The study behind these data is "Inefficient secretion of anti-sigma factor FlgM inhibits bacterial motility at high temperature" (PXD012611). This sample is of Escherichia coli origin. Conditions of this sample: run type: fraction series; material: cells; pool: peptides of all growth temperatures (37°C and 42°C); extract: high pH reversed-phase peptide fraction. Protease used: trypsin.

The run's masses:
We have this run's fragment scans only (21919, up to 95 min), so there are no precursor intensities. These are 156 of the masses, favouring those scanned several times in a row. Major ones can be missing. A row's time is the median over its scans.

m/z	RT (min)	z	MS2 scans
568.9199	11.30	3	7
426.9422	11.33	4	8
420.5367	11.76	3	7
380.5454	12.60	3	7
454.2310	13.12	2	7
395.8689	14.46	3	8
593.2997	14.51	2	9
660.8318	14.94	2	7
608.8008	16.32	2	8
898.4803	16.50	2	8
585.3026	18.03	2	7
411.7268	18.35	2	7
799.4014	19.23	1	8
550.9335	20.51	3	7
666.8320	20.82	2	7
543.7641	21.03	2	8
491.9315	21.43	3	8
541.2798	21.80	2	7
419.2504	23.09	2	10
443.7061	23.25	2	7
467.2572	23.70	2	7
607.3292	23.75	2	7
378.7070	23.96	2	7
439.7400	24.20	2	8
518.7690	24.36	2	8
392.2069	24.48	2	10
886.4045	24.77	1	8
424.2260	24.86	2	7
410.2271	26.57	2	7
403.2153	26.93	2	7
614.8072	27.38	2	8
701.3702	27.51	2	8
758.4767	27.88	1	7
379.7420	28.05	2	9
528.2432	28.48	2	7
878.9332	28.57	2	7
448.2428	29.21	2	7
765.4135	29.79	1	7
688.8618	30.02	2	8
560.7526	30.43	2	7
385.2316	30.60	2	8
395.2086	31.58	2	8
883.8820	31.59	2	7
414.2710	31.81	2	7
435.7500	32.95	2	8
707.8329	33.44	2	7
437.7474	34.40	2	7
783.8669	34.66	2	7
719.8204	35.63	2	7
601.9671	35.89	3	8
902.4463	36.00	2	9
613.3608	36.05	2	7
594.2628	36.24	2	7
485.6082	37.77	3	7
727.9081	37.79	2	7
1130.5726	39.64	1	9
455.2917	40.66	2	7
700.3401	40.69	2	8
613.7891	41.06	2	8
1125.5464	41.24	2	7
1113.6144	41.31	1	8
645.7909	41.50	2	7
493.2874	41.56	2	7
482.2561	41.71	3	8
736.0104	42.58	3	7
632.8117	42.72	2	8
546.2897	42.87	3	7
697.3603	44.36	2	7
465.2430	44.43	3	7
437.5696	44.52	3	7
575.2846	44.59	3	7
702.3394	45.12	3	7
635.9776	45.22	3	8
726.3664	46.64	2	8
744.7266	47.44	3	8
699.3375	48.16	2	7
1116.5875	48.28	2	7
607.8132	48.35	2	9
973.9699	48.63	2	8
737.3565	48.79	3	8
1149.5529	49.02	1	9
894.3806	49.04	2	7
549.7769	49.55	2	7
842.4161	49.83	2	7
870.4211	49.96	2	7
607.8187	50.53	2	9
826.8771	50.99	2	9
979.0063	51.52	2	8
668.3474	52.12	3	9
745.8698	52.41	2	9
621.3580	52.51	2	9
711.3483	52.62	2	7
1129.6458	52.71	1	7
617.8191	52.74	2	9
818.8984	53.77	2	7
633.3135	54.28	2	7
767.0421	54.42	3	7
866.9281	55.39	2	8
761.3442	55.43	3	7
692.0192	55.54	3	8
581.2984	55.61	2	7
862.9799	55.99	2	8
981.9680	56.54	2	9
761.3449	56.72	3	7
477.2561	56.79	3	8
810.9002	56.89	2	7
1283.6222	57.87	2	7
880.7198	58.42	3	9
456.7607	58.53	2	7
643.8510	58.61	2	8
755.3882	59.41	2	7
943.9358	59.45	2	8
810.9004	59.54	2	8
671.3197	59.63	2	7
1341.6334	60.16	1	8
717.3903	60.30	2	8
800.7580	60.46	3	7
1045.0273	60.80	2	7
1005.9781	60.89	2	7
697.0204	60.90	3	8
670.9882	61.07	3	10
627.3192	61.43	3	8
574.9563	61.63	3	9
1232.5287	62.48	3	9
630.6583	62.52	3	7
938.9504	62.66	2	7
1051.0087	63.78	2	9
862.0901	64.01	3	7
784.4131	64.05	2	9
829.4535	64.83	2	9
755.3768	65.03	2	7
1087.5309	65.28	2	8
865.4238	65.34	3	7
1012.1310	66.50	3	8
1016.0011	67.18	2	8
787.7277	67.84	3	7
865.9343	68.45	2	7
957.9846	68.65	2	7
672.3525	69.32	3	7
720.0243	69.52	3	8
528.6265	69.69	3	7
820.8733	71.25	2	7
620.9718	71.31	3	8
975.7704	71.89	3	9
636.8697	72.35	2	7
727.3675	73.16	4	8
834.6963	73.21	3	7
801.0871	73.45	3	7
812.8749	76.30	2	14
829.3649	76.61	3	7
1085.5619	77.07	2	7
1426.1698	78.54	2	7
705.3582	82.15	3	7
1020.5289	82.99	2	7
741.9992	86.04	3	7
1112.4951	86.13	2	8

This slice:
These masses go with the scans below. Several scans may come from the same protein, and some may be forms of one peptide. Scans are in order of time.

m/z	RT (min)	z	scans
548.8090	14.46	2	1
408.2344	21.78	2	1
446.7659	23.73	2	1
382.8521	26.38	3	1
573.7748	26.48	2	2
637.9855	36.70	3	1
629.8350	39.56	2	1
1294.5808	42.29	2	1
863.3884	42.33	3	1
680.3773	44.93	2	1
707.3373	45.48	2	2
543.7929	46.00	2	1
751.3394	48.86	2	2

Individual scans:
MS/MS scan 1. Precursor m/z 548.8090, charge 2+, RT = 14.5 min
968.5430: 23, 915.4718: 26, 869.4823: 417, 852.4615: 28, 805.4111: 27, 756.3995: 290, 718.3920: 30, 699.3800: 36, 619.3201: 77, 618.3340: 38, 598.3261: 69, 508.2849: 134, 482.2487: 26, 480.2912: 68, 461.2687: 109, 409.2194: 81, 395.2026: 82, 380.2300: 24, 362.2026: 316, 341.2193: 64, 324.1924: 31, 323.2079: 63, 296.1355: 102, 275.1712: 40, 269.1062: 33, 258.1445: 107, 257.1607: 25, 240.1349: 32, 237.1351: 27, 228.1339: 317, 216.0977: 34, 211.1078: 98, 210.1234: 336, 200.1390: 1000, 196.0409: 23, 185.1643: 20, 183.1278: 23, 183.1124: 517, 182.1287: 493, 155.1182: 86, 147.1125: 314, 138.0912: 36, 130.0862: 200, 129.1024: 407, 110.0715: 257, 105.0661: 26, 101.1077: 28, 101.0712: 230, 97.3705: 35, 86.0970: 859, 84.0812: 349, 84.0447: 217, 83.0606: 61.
Peak assignments: y1 (147.1125) | y2 (275.1712) | y3 (362.2026) | y4 (461.2687) | y5 (598.3261) | y6 (699.3800) | y7 (756.3995) | y8 (869.4823) | y9 (968.5430) | b2 (228.1339) | b3 (341.2193) | y1-H2O (129.1024) | y1-NH3 (130.0862) | y2-H2O (257.1607) | y2-NH3 (258.1445) | y8-NH3 (852.4615) | b2-H2O (210.1234) | b2-NH3 (211.1078) | b3-H2O (323.2079) | b3-NH3 (324.1924) | b4-H2O (380.2300) | b6-H2O (618.3340) | b6-NH3 (619.3201) | b7-NH3 (718.3920) | b8-NH3 (805.4111) | a1 (101.0712) | a2 (200.1390) | internal SQ (216.0977) | internal HV (237.1351) | internal GTH (296.1355) | internal GTHV (395.2026) | internal LGTH (409.2194) | imm. Q-NH3 (84.0447) | imm. K-NH3 (84.0812) | imm. L/I (86.0970) | imm. K (101.1077) | imm. H (110.0715)
First choice: QVLGTHVSQK (99%)
Source protein: Alanine--tRNA ligase (alaS, P00957)

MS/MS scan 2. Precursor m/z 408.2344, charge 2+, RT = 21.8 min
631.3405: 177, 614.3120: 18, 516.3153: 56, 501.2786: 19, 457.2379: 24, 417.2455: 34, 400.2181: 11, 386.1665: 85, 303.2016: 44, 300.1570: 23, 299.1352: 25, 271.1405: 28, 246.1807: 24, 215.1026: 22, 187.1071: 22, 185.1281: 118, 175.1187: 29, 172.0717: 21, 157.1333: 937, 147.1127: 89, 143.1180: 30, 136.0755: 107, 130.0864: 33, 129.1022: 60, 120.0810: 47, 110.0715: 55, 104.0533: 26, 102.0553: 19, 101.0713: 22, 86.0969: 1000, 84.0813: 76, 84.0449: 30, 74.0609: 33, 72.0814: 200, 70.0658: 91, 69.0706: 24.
Peak assignments: y1 (147.1127) | y2 (246.1807) | y3 (303.2016) | y4 (417.2455) | y5 (516.3153) | y6 (631.3405) | b2 (185.1281) | b3 (300.1570) | y1-H2O (129.1022) | y1-NH3 (130.0864) | y4-NH3 (400.2181) | y6-NH3 (614.3120) | a2 (157.1333) | internal NG (172.0717) | internal DV-CO (187.1071) | internal DV (215.1026) | internal VNG (271.1405) | internal DVNG (386.1665) | imm. V (72.0814) | imm. K-NH3 (84.0813) | imm. L/I (86.0969)
First choice: AIDVNGVK (99%)
Source protein: Alanine--tRNA ligase (alaS, P00957)

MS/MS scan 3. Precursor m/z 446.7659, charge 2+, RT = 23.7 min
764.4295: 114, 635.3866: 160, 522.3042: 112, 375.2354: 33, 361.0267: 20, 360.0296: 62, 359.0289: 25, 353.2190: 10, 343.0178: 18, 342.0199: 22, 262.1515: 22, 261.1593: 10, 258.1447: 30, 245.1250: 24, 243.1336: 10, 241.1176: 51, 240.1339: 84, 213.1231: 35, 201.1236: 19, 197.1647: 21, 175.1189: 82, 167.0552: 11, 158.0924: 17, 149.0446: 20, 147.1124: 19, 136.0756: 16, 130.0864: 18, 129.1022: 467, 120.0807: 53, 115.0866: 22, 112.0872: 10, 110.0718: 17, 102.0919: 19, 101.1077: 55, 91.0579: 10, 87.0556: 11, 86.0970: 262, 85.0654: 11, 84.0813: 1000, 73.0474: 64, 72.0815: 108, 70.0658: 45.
Peak assignments: y1 (175.1189) | y2 (262.1515) | y3 (375.2354) | y4 (522.3042) | y5 (635.3866) | y6 (764.4295) | b2 (258.1447) | y1-NH3 (158.0924) | y2-NH3 (245.1250) | b2-H2O (240.1339) | b2-NH3 (241.1176) | b3-H2O (353.2190) | a1 (101.1077) | imm. K-NH3 (84.0813) | imm. L/I (86.0970) | imm. R-NH3 (112.0872) | imm. F (120.0807)
First choice: KEIFLSR (99%)
Source protein: Transposase InsH for insertion sequence element IS5A (insH1, P0CE49) (or a close relative)

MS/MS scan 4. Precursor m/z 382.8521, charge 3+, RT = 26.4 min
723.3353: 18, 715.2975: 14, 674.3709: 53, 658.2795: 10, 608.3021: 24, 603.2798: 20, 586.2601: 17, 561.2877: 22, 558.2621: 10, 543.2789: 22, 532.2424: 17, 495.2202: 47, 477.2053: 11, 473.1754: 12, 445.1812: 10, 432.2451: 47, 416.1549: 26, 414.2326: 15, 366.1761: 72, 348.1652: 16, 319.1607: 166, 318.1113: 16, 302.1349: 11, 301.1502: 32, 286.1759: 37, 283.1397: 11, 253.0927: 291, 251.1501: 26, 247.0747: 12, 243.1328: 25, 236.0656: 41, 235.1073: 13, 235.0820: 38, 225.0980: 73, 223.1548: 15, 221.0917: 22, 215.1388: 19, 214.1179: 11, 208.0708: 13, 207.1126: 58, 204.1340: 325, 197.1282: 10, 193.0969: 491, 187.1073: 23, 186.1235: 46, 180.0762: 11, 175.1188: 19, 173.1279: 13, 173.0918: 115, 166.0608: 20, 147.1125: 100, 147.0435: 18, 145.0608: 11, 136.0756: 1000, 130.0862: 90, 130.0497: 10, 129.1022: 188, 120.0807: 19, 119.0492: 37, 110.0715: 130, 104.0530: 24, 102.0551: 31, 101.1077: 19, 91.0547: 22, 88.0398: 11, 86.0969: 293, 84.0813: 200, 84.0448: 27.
Peak assignments: y1 (147.1125) | y2 (204.1340) | y3 (319.1607) | y4 (432.2451) | y5 (561.2877) | y6 (674.3709) | b2 (221.0917) | b4 (473.1754) | b5 (586.2601) | b6 (715.2975) | y1-H2O (129.1022) | y1-NH3 (130.0862) | y2-H2O (186.1235) | y2-NH3 (187.1073) | y3-H2O (301.1502) | y3-NH3 (302.1349) | y4-H2O (414.2326) | y5-H2O (543.2789) | b3-H2O (318.1113) | a2 (193.0969) | a4 (445.1812) | a5 (558.2621) | internal LE-CO (215.1388) | internal HL-CO (223.1548) | internal DH-CO (225.0980) | internal LE (243.1328) | internal HL (251.1501) | internal DH (253.0927) | internal DHL (366.1761) | internal YDH (416.1549) | internal DHLE (495.2202) | imm. E-H2O (84.0448) | imm. K-NH3 (84.0813) | imm. L/I (86.0969) | imm. D (88.0398) | imm. K (101.1077) | imm. E (102.0551) | imm. H (110.0715) | imm. Y (136.0756)
First choice: GYDHLELN[Deamidated]GK (99%)
Source protein: Alanine--tRNA ligase (alaS, P00957)

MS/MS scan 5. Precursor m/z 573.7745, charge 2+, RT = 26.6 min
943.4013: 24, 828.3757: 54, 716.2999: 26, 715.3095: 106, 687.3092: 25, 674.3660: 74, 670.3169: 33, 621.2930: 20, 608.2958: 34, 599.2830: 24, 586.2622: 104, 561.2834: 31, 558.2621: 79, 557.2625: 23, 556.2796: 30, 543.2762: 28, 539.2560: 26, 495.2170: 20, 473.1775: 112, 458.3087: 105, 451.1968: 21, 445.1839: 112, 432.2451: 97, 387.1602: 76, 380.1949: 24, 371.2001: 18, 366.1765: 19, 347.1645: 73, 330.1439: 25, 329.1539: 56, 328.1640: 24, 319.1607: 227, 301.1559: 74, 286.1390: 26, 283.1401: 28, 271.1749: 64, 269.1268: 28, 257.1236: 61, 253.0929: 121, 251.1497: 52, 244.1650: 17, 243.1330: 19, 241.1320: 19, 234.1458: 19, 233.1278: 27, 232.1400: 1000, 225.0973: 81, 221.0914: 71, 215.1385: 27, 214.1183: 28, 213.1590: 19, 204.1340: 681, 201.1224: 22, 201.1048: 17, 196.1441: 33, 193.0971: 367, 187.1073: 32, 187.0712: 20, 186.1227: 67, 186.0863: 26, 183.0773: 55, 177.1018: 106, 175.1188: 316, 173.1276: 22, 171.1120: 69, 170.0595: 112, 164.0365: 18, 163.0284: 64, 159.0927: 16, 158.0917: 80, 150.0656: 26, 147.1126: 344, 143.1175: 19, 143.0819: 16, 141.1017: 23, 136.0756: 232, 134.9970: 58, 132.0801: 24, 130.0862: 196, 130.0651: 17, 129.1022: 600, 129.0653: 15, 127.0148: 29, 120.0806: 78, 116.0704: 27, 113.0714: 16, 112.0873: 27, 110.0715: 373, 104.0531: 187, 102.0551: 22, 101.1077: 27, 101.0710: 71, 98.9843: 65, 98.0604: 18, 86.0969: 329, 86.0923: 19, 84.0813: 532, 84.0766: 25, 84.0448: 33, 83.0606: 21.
Same neutral mass as scan 4, in a different charge state and at about the same time. The peaks in common include that scan's b5, b6, y1, y2, y3, y4, y5 and y6.
Peak assignments: y1 (147.1126) | y2 (204.1340) | y3 (319.1607) | y4 (432.2451) | y5 (561.2834) | y6 (674.3660) | b2 (221.0914) | b4 (473.1775) | b5 (586.2622) | b6 (715.3095) | y1-H2O (129.1022) | y1-NH3 (130.0862) | y2-H2O (186.1227) | y2-NH3 (187.1073) | y5-H2O (543.2762) | a2 (193.0971) | a4 (445.1839) | a5 (558.2621) | a6 (687.3092) | internal LN[Deamidated]G (286.1390) | internal DHL (366.1765) | internal HLE (380.1949) | internal DHLE (495.2170) | imm. E-H2O (84.0448) | imm. K-NH3 (84.0813) | imm. L/I (86.0969) | imm. K (101.1077) | imm. E (102.0551) | imm. H (110.0715) | imm. Y (136.0756)
First choice: GYDHLELN[Deamidated]GK (99%)
Source protein: Alanine--tRNA ligase (alaS, P00957)

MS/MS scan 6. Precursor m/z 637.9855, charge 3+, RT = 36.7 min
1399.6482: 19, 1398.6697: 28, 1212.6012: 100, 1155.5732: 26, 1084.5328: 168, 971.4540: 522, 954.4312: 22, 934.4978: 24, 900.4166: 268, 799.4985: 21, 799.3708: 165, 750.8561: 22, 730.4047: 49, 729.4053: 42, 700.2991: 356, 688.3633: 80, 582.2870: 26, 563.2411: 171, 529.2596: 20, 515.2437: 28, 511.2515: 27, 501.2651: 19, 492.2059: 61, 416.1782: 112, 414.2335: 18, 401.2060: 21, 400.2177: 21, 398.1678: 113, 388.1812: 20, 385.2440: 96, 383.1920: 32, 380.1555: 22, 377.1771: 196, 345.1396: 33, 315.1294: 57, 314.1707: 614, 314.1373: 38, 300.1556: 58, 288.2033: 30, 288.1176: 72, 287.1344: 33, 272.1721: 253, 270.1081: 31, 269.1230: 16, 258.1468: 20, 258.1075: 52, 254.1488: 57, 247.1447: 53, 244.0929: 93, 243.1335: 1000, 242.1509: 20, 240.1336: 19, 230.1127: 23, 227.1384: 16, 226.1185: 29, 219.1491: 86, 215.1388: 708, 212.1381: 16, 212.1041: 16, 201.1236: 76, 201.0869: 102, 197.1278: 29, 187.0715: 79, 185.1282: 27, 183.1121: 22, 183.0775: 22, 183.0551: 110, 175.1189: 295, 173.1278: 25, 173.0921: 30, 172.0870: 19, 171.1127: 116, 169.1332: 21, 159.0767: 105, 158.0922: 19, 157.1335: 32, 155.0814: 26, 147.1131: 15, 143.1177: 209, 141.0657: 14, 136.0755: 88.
Peak assignments: y1 (175.1189) | y3 (377.1771) | y4 (492.2059) | y5 (563.2411) | y6 (700.2991) | y7 (799.3708) | y8 (900.4166) | y9 (971.4540) | y10 (1084.5328) | y11 (1155.5732) | y12 (1212.6012) | y14 (1398.6697) | b2 (243.1335) | b3 (314.1707) | y1-NH3 (158.0922) | y9-NH3 (954.4312) | a2 (215.1388) | internal TG-H2O (141.0657) | internal AV-CO (143.1177) | internal AT-H2O (155.0814) | internal AI-CO (157.1335) | internal TG (159.0767) | internal AV (171.1127) | internal AT (173.0921) | internal VT-CO (173.1278) | internal EA-H2O (183.0775) | internal VT-H2O (183.1121) | internal AI (185.1282) | internal GE (187.0715) | internal EA (201.0869) | internal VT (201.1236) | internal VTG-H2O (240.1336) | internal GAI (242.1509) | internal GEG (244.0929) | internal EGA (258.1075) | internal VTG (258.1468) | internal TGE-H2O (270.1081) | internal TGE (288.1176) | internal EAV (300.1556) | internal GEGA (315.1294) | internal TGEG (345.1396) | internal IATV (385.2440) | internal EAVT (401.2060)
First choice: IEAVTGEGAIATVHADSDR (99%)
Source protein: Alanine--tRNA ligase (alaS, P00957)

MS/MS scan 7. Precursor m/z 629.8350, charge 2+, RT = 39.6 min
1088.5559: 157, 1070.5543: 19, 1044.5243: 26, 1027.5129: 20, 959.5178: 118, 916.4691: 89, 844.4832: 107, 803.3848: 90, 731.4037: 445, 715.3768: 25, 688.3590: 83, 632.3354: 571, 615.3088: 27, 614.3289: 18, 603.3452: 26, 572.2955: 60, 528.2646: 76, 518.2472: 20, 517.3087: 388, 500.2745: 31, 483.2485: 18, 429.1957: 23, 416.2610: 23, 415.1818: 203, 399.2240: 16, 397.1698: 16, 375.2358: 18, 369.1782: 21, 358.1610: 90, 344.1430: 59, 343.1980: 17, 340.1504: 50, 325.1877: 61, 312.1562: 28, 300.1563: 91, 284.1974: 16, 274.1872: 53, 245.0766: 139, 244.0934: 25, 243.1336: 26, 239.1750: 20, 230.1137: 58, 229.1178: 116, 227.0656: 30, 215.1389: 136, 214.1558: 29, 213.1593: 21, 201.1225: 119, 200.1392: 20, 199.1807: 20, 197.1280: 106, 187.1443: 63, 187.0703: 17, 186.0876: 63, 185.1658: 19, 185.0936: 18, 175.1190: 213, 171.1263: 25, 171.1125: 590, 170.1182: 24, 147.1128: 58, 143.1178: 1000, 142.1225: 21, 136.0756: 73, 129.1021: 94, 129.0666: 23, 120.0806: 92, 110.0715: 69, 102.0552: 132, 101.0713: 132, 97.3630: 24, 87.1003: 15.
Peak assignments: y1 (175.1190) | y3 (416.2610) | y4 (517.3087) | y5 (632.3354) | y6 (731.4037) | y7 (844.4832) | y8 (959.5178) | y9 (1088.5559) | b2 (171.1125) | b3 (300.1563) | b4 (415.1818) | b5 (528.2646) | y5-H2O (614.3289) | y5-NH3 (615.3088) | y9-H2O (1070.5543) | b4-H2O (397.1698) | a2 (143.1178) | a5 (500.2745) | internal LV-CO (185.1658) | internal VE-CO (201.1225) | internal LV (213.1593) | internal ED-H2O (227.0656) | internal VE (229.1178) | internal TQ (230.1137) | internal ED (245.0766) | internal TQI-H2O (325.1877) | internal EDL-H2O (340.1504) | internal TQI (343.1980) | internal VED (344.1430) | internal EDL (358.1610) | imm. Q (101.0713) | imm. E (102.0552)
First choice: AVEDLVN[Deamidated]TQIR (99%)
Source protein: Alanine--tRNA ligase (alaS, P00957)

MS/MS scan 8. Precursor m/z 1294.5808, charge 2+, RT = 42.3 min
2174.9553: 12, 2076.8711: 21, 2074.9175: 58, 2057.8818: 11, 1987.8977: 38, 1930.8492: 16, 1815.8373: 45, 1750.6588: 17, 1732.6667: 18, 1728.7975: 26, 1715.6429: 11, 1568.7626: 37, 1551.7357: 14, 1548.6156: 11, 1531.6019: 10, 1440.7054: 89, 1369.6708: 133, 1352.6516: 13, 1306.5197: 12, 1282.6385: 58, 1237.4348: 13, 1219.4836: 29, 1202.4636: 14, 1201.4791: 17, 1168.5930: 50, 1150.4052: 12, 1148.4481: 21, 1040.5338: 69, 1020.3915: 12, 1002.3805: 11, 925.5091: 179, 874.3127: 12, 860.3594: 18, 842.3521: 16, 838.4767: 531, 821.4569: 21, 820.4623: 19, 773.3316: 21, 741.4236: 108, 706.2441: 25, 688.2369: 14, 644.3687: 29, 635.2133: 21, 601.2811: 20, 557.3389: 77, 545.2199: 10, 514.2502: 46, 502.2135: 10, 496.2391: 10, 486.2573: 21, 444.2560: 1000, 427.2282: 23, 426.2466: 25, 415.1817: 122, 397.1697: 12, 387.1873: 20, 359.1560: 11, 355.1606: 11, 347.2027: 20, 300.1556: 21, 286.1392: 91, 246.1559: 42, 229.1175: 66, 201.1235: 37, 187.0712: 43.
Peak assignments: y2 (246.1559) | y3 (347.2027) | y4 (444.2560) | y5 (557.3389) | y6 (644.3687) | y7 (741.4236) | y8 (838.4767) | y9 (925.5091) | y10 (1040.5338) | y11 (1168.5930) | y12 (1282.6385) | y13 (1369.6708) | y14 (1440.7054) | y15 (1568.7626) | y16 (1728.7975) | y17 (1815.8373) | y18 (1930.8492) | y20 (2074.9175) | b2 (229.1175) | b3 (286.1392) | b4 (415.1817) | b5 (514.2502) | b6 (601.2811) | b8 (773.3316) | b9 (860.3594) | b10 (1020.3915) | b11 (1148.4481) | b12 (1219.4836) | b13 (1306.5197) | b15 (1548.6156) | y4-H2O (426.2466) | y4-NH3 (427.2282) | y8-H2O (820.4623) | y8-NH3 (821.4569) | y13-NH3 (1352.6516) | y15-NH3 (1551.7357) | y20-NH3 (2057.8818) | b4-H2O (397.1697) | b5-H2O (496.2391) | b9-H2O (842.3521) | b10-H2O (1002.3805) | b12-H2O (1201.4791) | b12-NH3 (1202.4636) | b15-NH3 (1531.6019) | b17-H2O (1732.6667) | a2 (201.1235) | a4 (387.1873) | a5 (486.2573) | internal GE (187.0712) | internal LGE (300.1556) | internal VSGD (359.1560)
First choice: DLGEVSGDSC[Carbamidomethyl]QASNQDSPPSIPTAR (99%)
Source protein: Outer membrane lipoprotein RcsF (rcsF, P69411)

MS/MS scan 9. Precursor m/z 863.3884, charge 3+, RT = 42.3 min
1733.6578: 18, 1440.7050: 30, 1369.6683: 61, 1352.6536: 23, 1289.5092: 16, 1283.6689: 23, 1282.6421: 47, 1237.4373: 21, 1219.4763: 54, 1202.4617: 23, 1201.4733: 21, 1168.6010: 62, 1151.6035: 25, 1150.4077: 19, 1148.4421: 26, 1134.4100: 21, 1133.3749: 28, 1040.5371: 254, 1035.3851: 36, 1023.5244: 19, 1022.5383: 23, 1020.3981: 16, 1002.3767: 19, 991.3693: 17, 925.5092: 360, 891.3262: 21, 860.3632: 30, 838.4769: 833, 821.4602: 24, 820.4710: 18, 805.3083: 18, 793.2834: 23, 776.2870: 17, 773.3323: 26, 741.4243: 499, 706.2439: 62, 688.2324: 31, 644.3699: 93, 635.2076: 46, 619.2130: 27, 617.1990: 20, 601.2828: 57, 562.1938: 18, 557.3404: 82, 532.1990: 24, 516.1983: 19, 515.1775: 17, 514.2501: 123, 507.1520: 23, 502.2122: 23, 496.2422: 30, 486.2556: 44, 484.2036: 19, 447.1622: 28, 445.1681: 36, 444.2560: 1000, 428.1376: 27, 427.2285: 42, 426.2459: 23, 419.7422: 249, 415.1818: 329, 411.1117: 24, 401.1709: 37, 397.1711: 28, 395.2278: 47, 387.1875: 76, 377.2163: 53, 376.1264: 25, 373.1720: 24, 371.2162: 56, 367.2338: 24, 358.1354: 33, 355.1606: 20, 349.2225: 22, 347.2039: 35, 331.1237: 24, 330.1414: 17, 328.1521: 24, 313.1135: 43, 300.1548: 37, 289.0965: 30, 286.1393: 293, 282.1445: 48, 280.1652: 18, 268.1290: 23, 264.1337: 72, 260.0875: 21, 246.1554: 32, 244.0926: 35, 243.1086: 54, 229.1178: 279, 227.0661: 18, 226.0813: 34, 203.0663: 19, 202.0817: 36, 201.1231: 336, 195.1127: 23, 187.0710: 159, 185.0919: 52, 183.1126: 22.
Same neutral mass as scan 8, at another charge and at about the same time. The peaks in common include scan 8's y7, y8, y9, y10, y11, y12, y13 and y14.
Peak assignments: y2 (246.1554) | y3 (347.2039) | y4 (444.2560) | y5 (557.3404) | y6 (644.3699) | y7 (741.4243) | y7++ (371.2162) | y8 (838.4769) | y8++ (419.7422) | y9 (925.5092) | y10 (1040.5371) | y11 (1168.6010) | y12 (1282.6421) | y13 (1369.6683) | y14 (1440.7050) | b2 (229.1178) | b3 (286.1393) | b4 (415.1818) | b5 (514.2501) | b6 (601.2828) | b8 (773.3323) | b9 (860.3632) | b10 (1020.3981) | b11 (1148.4421) | y4-H2O (426.2459) | y4-NH3 (427.2285) | y8-H2O (820.4710) | y13-NH3 (1352.6536) | b3-H2O (268.1290) | b4-H2O (397.1711) | b5-H2O (496.2422) | b10-H2O (1002.3767) | b12-H2O (1201.4733) | b12-NH3 (1202.4617) | b17-NH3 (1733.6578) | a2 (201.1231) | a4 (387.1875) | a5 (486.2556) | internal SP (185.0919) | internal GE (187.0710) | internal PP (195.1127) | internal SN (202.0817) | internal DS (203.0663) | internal NQ (243.1086) | internal QD (244.0926) | internal SGD (260.0875) | internal SPP-H2O (264.1337) | internal SPP (282.1445) | internal C[Carbamidomethyl]Q (289.0965) | internal LGE (300.1548) | internal QDS-H2O (313.1135) | internal SNQ (330.1414) | internal QDS (331.1237) | internal NQD (358.1354) | internal GEVS (373.1720) | internal SC[Carbamidomethyl]Q (376.1264) | internal PPSI (395.2278) | internal SNQD (445.1681) | internal SC[Carbamidomethyl]QA (447.1622)
First choice: DLGEVSGDSC[Carbamidomethyl]QASNQDSPPSIPTAR (99%)
Source protein: Outer membrane lipoprotein RcsF (rcsF, P69411)

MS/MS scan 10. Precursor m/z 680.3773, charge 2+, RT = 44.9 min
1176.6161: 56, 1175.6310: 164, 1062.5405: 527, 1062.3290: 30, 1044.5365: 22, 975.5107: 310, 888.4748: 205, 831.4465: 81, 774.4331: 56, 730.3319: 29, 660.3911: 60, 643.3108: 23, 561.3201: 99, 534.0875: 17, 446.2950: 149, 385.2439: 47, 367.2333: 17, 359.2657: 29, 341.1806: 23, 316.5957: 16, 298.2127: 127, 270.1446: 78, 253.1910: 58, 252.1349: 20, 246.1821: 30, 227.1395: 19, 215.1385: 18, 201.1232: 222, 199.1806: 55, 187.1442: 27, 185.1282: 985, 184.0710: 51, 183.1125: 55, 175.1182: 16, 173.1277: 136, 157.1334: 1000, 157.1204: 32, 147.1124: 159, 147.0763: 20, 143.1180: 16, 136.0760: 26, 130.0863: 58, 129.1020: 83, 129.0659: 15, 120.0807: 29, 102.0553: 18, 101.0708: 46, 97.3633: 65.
Peak assignments: y1 (147.1124) | y2 (246.1821) | y3 (359.2657) | y4 (446.2950) | y5 (561.3201) | y6 (660.3911) | y7 (774.4331) | y8 (831.4465) | y9 (888.4748) | y10 (975.5107) | y11 (1062.5405) | y12 (1175.6310) | b2 (185.1282) | b3 (298.2127) | b4 (385.2439) | y1-H2O (129.1020) | y1-NH3 (130.0863) | y11-H2O (1044.5365) | b4-H2O (367.2333) | a2 (157.1334) | internal IS-CO (173.1277) | internal IS-H2O (183.1125) | internal IS (201.1232)
First choice: AIISSGGNVDSLVK (99%)
Source protein: Low affinity tryptophan permease (tnaB, Q8XB33)

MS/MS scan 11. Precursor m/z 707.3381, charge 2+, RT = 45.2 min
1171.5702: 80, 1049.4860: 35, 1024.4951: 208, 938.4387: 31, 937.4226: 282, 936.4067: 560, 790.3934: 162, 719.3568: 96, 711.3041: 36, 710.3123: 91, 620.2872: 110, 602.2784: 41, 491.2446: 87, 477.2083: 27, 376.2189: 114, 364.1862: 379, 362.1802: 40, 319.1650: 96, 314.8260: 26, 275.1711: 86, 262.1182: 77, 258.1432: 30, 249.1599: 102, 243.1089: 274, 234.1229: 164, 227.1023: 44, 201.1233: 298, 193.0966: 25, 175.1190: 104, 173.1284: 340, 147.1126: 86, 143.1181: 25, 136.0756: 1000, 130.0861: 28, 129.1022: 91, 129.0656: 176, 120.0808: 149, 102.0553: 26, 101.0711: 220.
Peak assignments: y1 (147.1126) | y2 (275.1711) | y3 (376.2189) | y4 (491.2446) | y5 (620.2872) | y6 (719.3568) | y7 (790.3934) | y9 (1024.4951) | y10 (1171.5702) | b2 (129.0656) | b3 (243.1089) | b5 (477.2083) | y1-H2O (129.1022) | y1-NH3 (130.0861) | y2-NH3 (258.1432) | y5-H2O (602.2784) | a2 (101.0711) | imm. E (102.0553) | imm. F (120.0808)
First choice: GANFSFAVEDTQK (99%)
Source protein: Alanine--tRNA ligase (alaS, P00957)

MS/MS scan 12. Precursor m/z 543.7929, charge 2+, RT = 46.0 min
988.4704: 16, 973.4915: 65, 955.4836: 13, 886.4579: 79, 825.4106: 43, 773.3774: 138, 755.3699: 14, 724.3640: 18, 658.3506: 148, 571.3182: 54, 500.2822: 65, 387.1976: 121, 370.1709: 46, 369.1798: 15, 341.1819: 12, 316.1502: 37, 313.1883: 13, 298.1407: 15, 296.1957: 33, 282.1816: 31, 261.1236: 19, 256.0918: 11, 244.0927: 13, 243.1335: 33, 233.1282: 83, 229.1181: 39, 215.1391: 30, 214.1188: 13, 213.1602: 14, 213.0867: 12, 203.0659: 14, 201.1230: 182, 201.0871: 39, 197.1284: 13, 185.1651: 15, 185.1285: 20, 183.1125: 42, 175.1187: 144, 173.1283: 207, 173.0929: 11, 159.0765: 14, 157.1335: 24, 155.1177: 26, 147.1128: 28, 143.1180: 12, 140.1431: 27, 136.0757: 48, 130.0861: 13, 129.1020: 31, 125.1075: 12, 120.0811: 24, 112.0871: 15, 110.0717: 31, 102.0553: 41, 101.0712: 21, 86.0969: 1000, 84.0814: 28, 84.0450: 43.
Peak assignments: y1 (175.1187) | y3 (387.1976) | y4 (500.2822) | y5 (571.3182) | y6 (658.3506) | y7 (773.3774) | y8 (886.4579) | y9 (973.4915) | b2 (201.1230) | y3-NH3 (370.1709) | y7-H2O (755.3699) | y9-H2O (955.4836) | b2-H2O (183.1125) | b3-H2O (296.1957) | a2 (173.1283) | internal AL-CO (157.1335) | internal SA (159.0765) | internal AL (185.1285) | internal DS (203.0659) | internal PD (213.0867) | internal LD (229.1181) | internal ALP (282.1816) | internal SLD-H2O (298.1407) | internal SLD (316.1502) | imm. L/I (86.0969) | imm. R-NH3 (112.0871)
First choice: LSLDSALPDR (99%)
Source protein: Transposase InsH for insertion sequence element IS5A (insH1, P0CE49) (or a close relative)

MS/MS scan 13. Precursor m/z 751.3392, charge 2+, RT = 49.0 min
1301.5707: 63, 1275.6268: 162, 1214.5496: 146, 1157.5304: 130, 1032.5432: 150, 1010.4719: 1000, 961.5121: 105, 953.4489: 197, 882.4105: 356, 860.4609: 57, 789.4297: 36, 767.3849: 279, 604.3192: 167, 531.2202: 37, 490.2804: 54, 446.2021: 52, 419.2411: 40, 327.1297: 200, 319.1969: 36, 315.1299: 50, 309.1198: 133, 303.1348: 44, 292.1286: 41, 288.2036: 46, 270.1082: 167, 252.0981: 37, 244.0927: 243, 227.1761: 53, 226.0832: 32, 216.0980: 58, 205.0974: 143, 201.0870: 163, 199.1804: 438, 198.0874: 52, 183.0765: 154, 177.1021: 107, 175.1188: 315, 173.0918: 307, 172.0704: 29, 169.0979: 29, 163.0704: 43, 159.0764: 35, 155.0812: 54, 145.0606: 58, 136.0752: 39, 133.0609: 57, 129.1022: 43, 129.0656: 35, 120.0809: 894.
Peak assignments: y1 (175.1188) | y2 (288.2036) | y3 (419.2411) | y4 (490.2804) | y5 (604.3192) | y6 (767.3849) | y7 (882.4105) | y8 (953.4489) | y9 (1010.4719) | y10 (1157.5304) | y11 (1214.5496) | y12 (1301.5707) | b2 (201.0870) | b2-H2O (183.0765) | b3-H2O (270.1082) | b4-H2O (327.1297) | b6-H2O (531.2202) | a2 (173.0918) | internal GA (129.0656) | internal SG (145.0606) | internal AS (159.0764) | internal GF-CO (177.1021) | internal ASG-H2O (198.0874) | internal GF (205.0974) | internal ASG (216.0980) | internal GAD (244.0927) | internal SGF (292.1286) | imm. F (120.0809) | imm. Y (136.0752)
First choice: EASGFGADYNAMIR (99%)
Source protein: Alanine--tRNA ligase (alaS, P00957)

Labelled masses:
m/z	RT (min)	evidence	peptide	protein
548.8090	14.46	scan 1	QVLGTHVSQK	alaS
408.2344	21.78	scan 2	AIDVNGVK	alaS
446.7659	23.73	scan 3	KEIFLSR	insH1 (or a close relative)
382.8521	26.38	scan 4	GYDHLELN[Deamidated]GK	alaS
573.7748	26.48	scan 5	GYDHLELN[Deamidated]GK	alaS
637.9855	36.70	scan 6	IEAVTGEGAIATVHADSDR	alaS
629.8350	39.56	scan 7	AVEDLVN[Deamidated]TQIR	alaS
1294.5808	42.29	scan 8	DLGEVSGDSC[Carbamidomethyl]QASNQDSPPSIPTAR	rcsF
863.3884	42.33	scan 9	DLGEVSGDSC[Carbamidomethyl]QASNQDSPPSIPTAR	rcsF
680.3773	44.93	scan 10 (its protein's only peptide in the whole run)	AIISSGGNVDSLVK	tnaB (rests on one peptide)
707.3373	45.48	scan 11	GANFSFAVEDTQK	alaS
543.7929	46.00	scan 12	LSLDSALPDR	insH1 (or a close relative)
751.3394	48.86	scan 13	EASGFGADYNAMIR	alaS

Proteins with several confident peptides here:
- Scans 1, 2, 4, 5, 6, 7, 11 and 13: 7 peptides of Alanine--tRNA ligase (alaS, P00957). These scans cover residues 438-451, 460-469, 514-526, 576-585, 611-621, 695-713 and 765-772 of its 876 residues.
- Scans 3 and 12: 2 peptides of Transposase InsH for insertion sequence element IS5A (insH1, P0CE49). These scans cover residues 21-27 and 93-102 of its 326 residues. Each could also come from a close relative.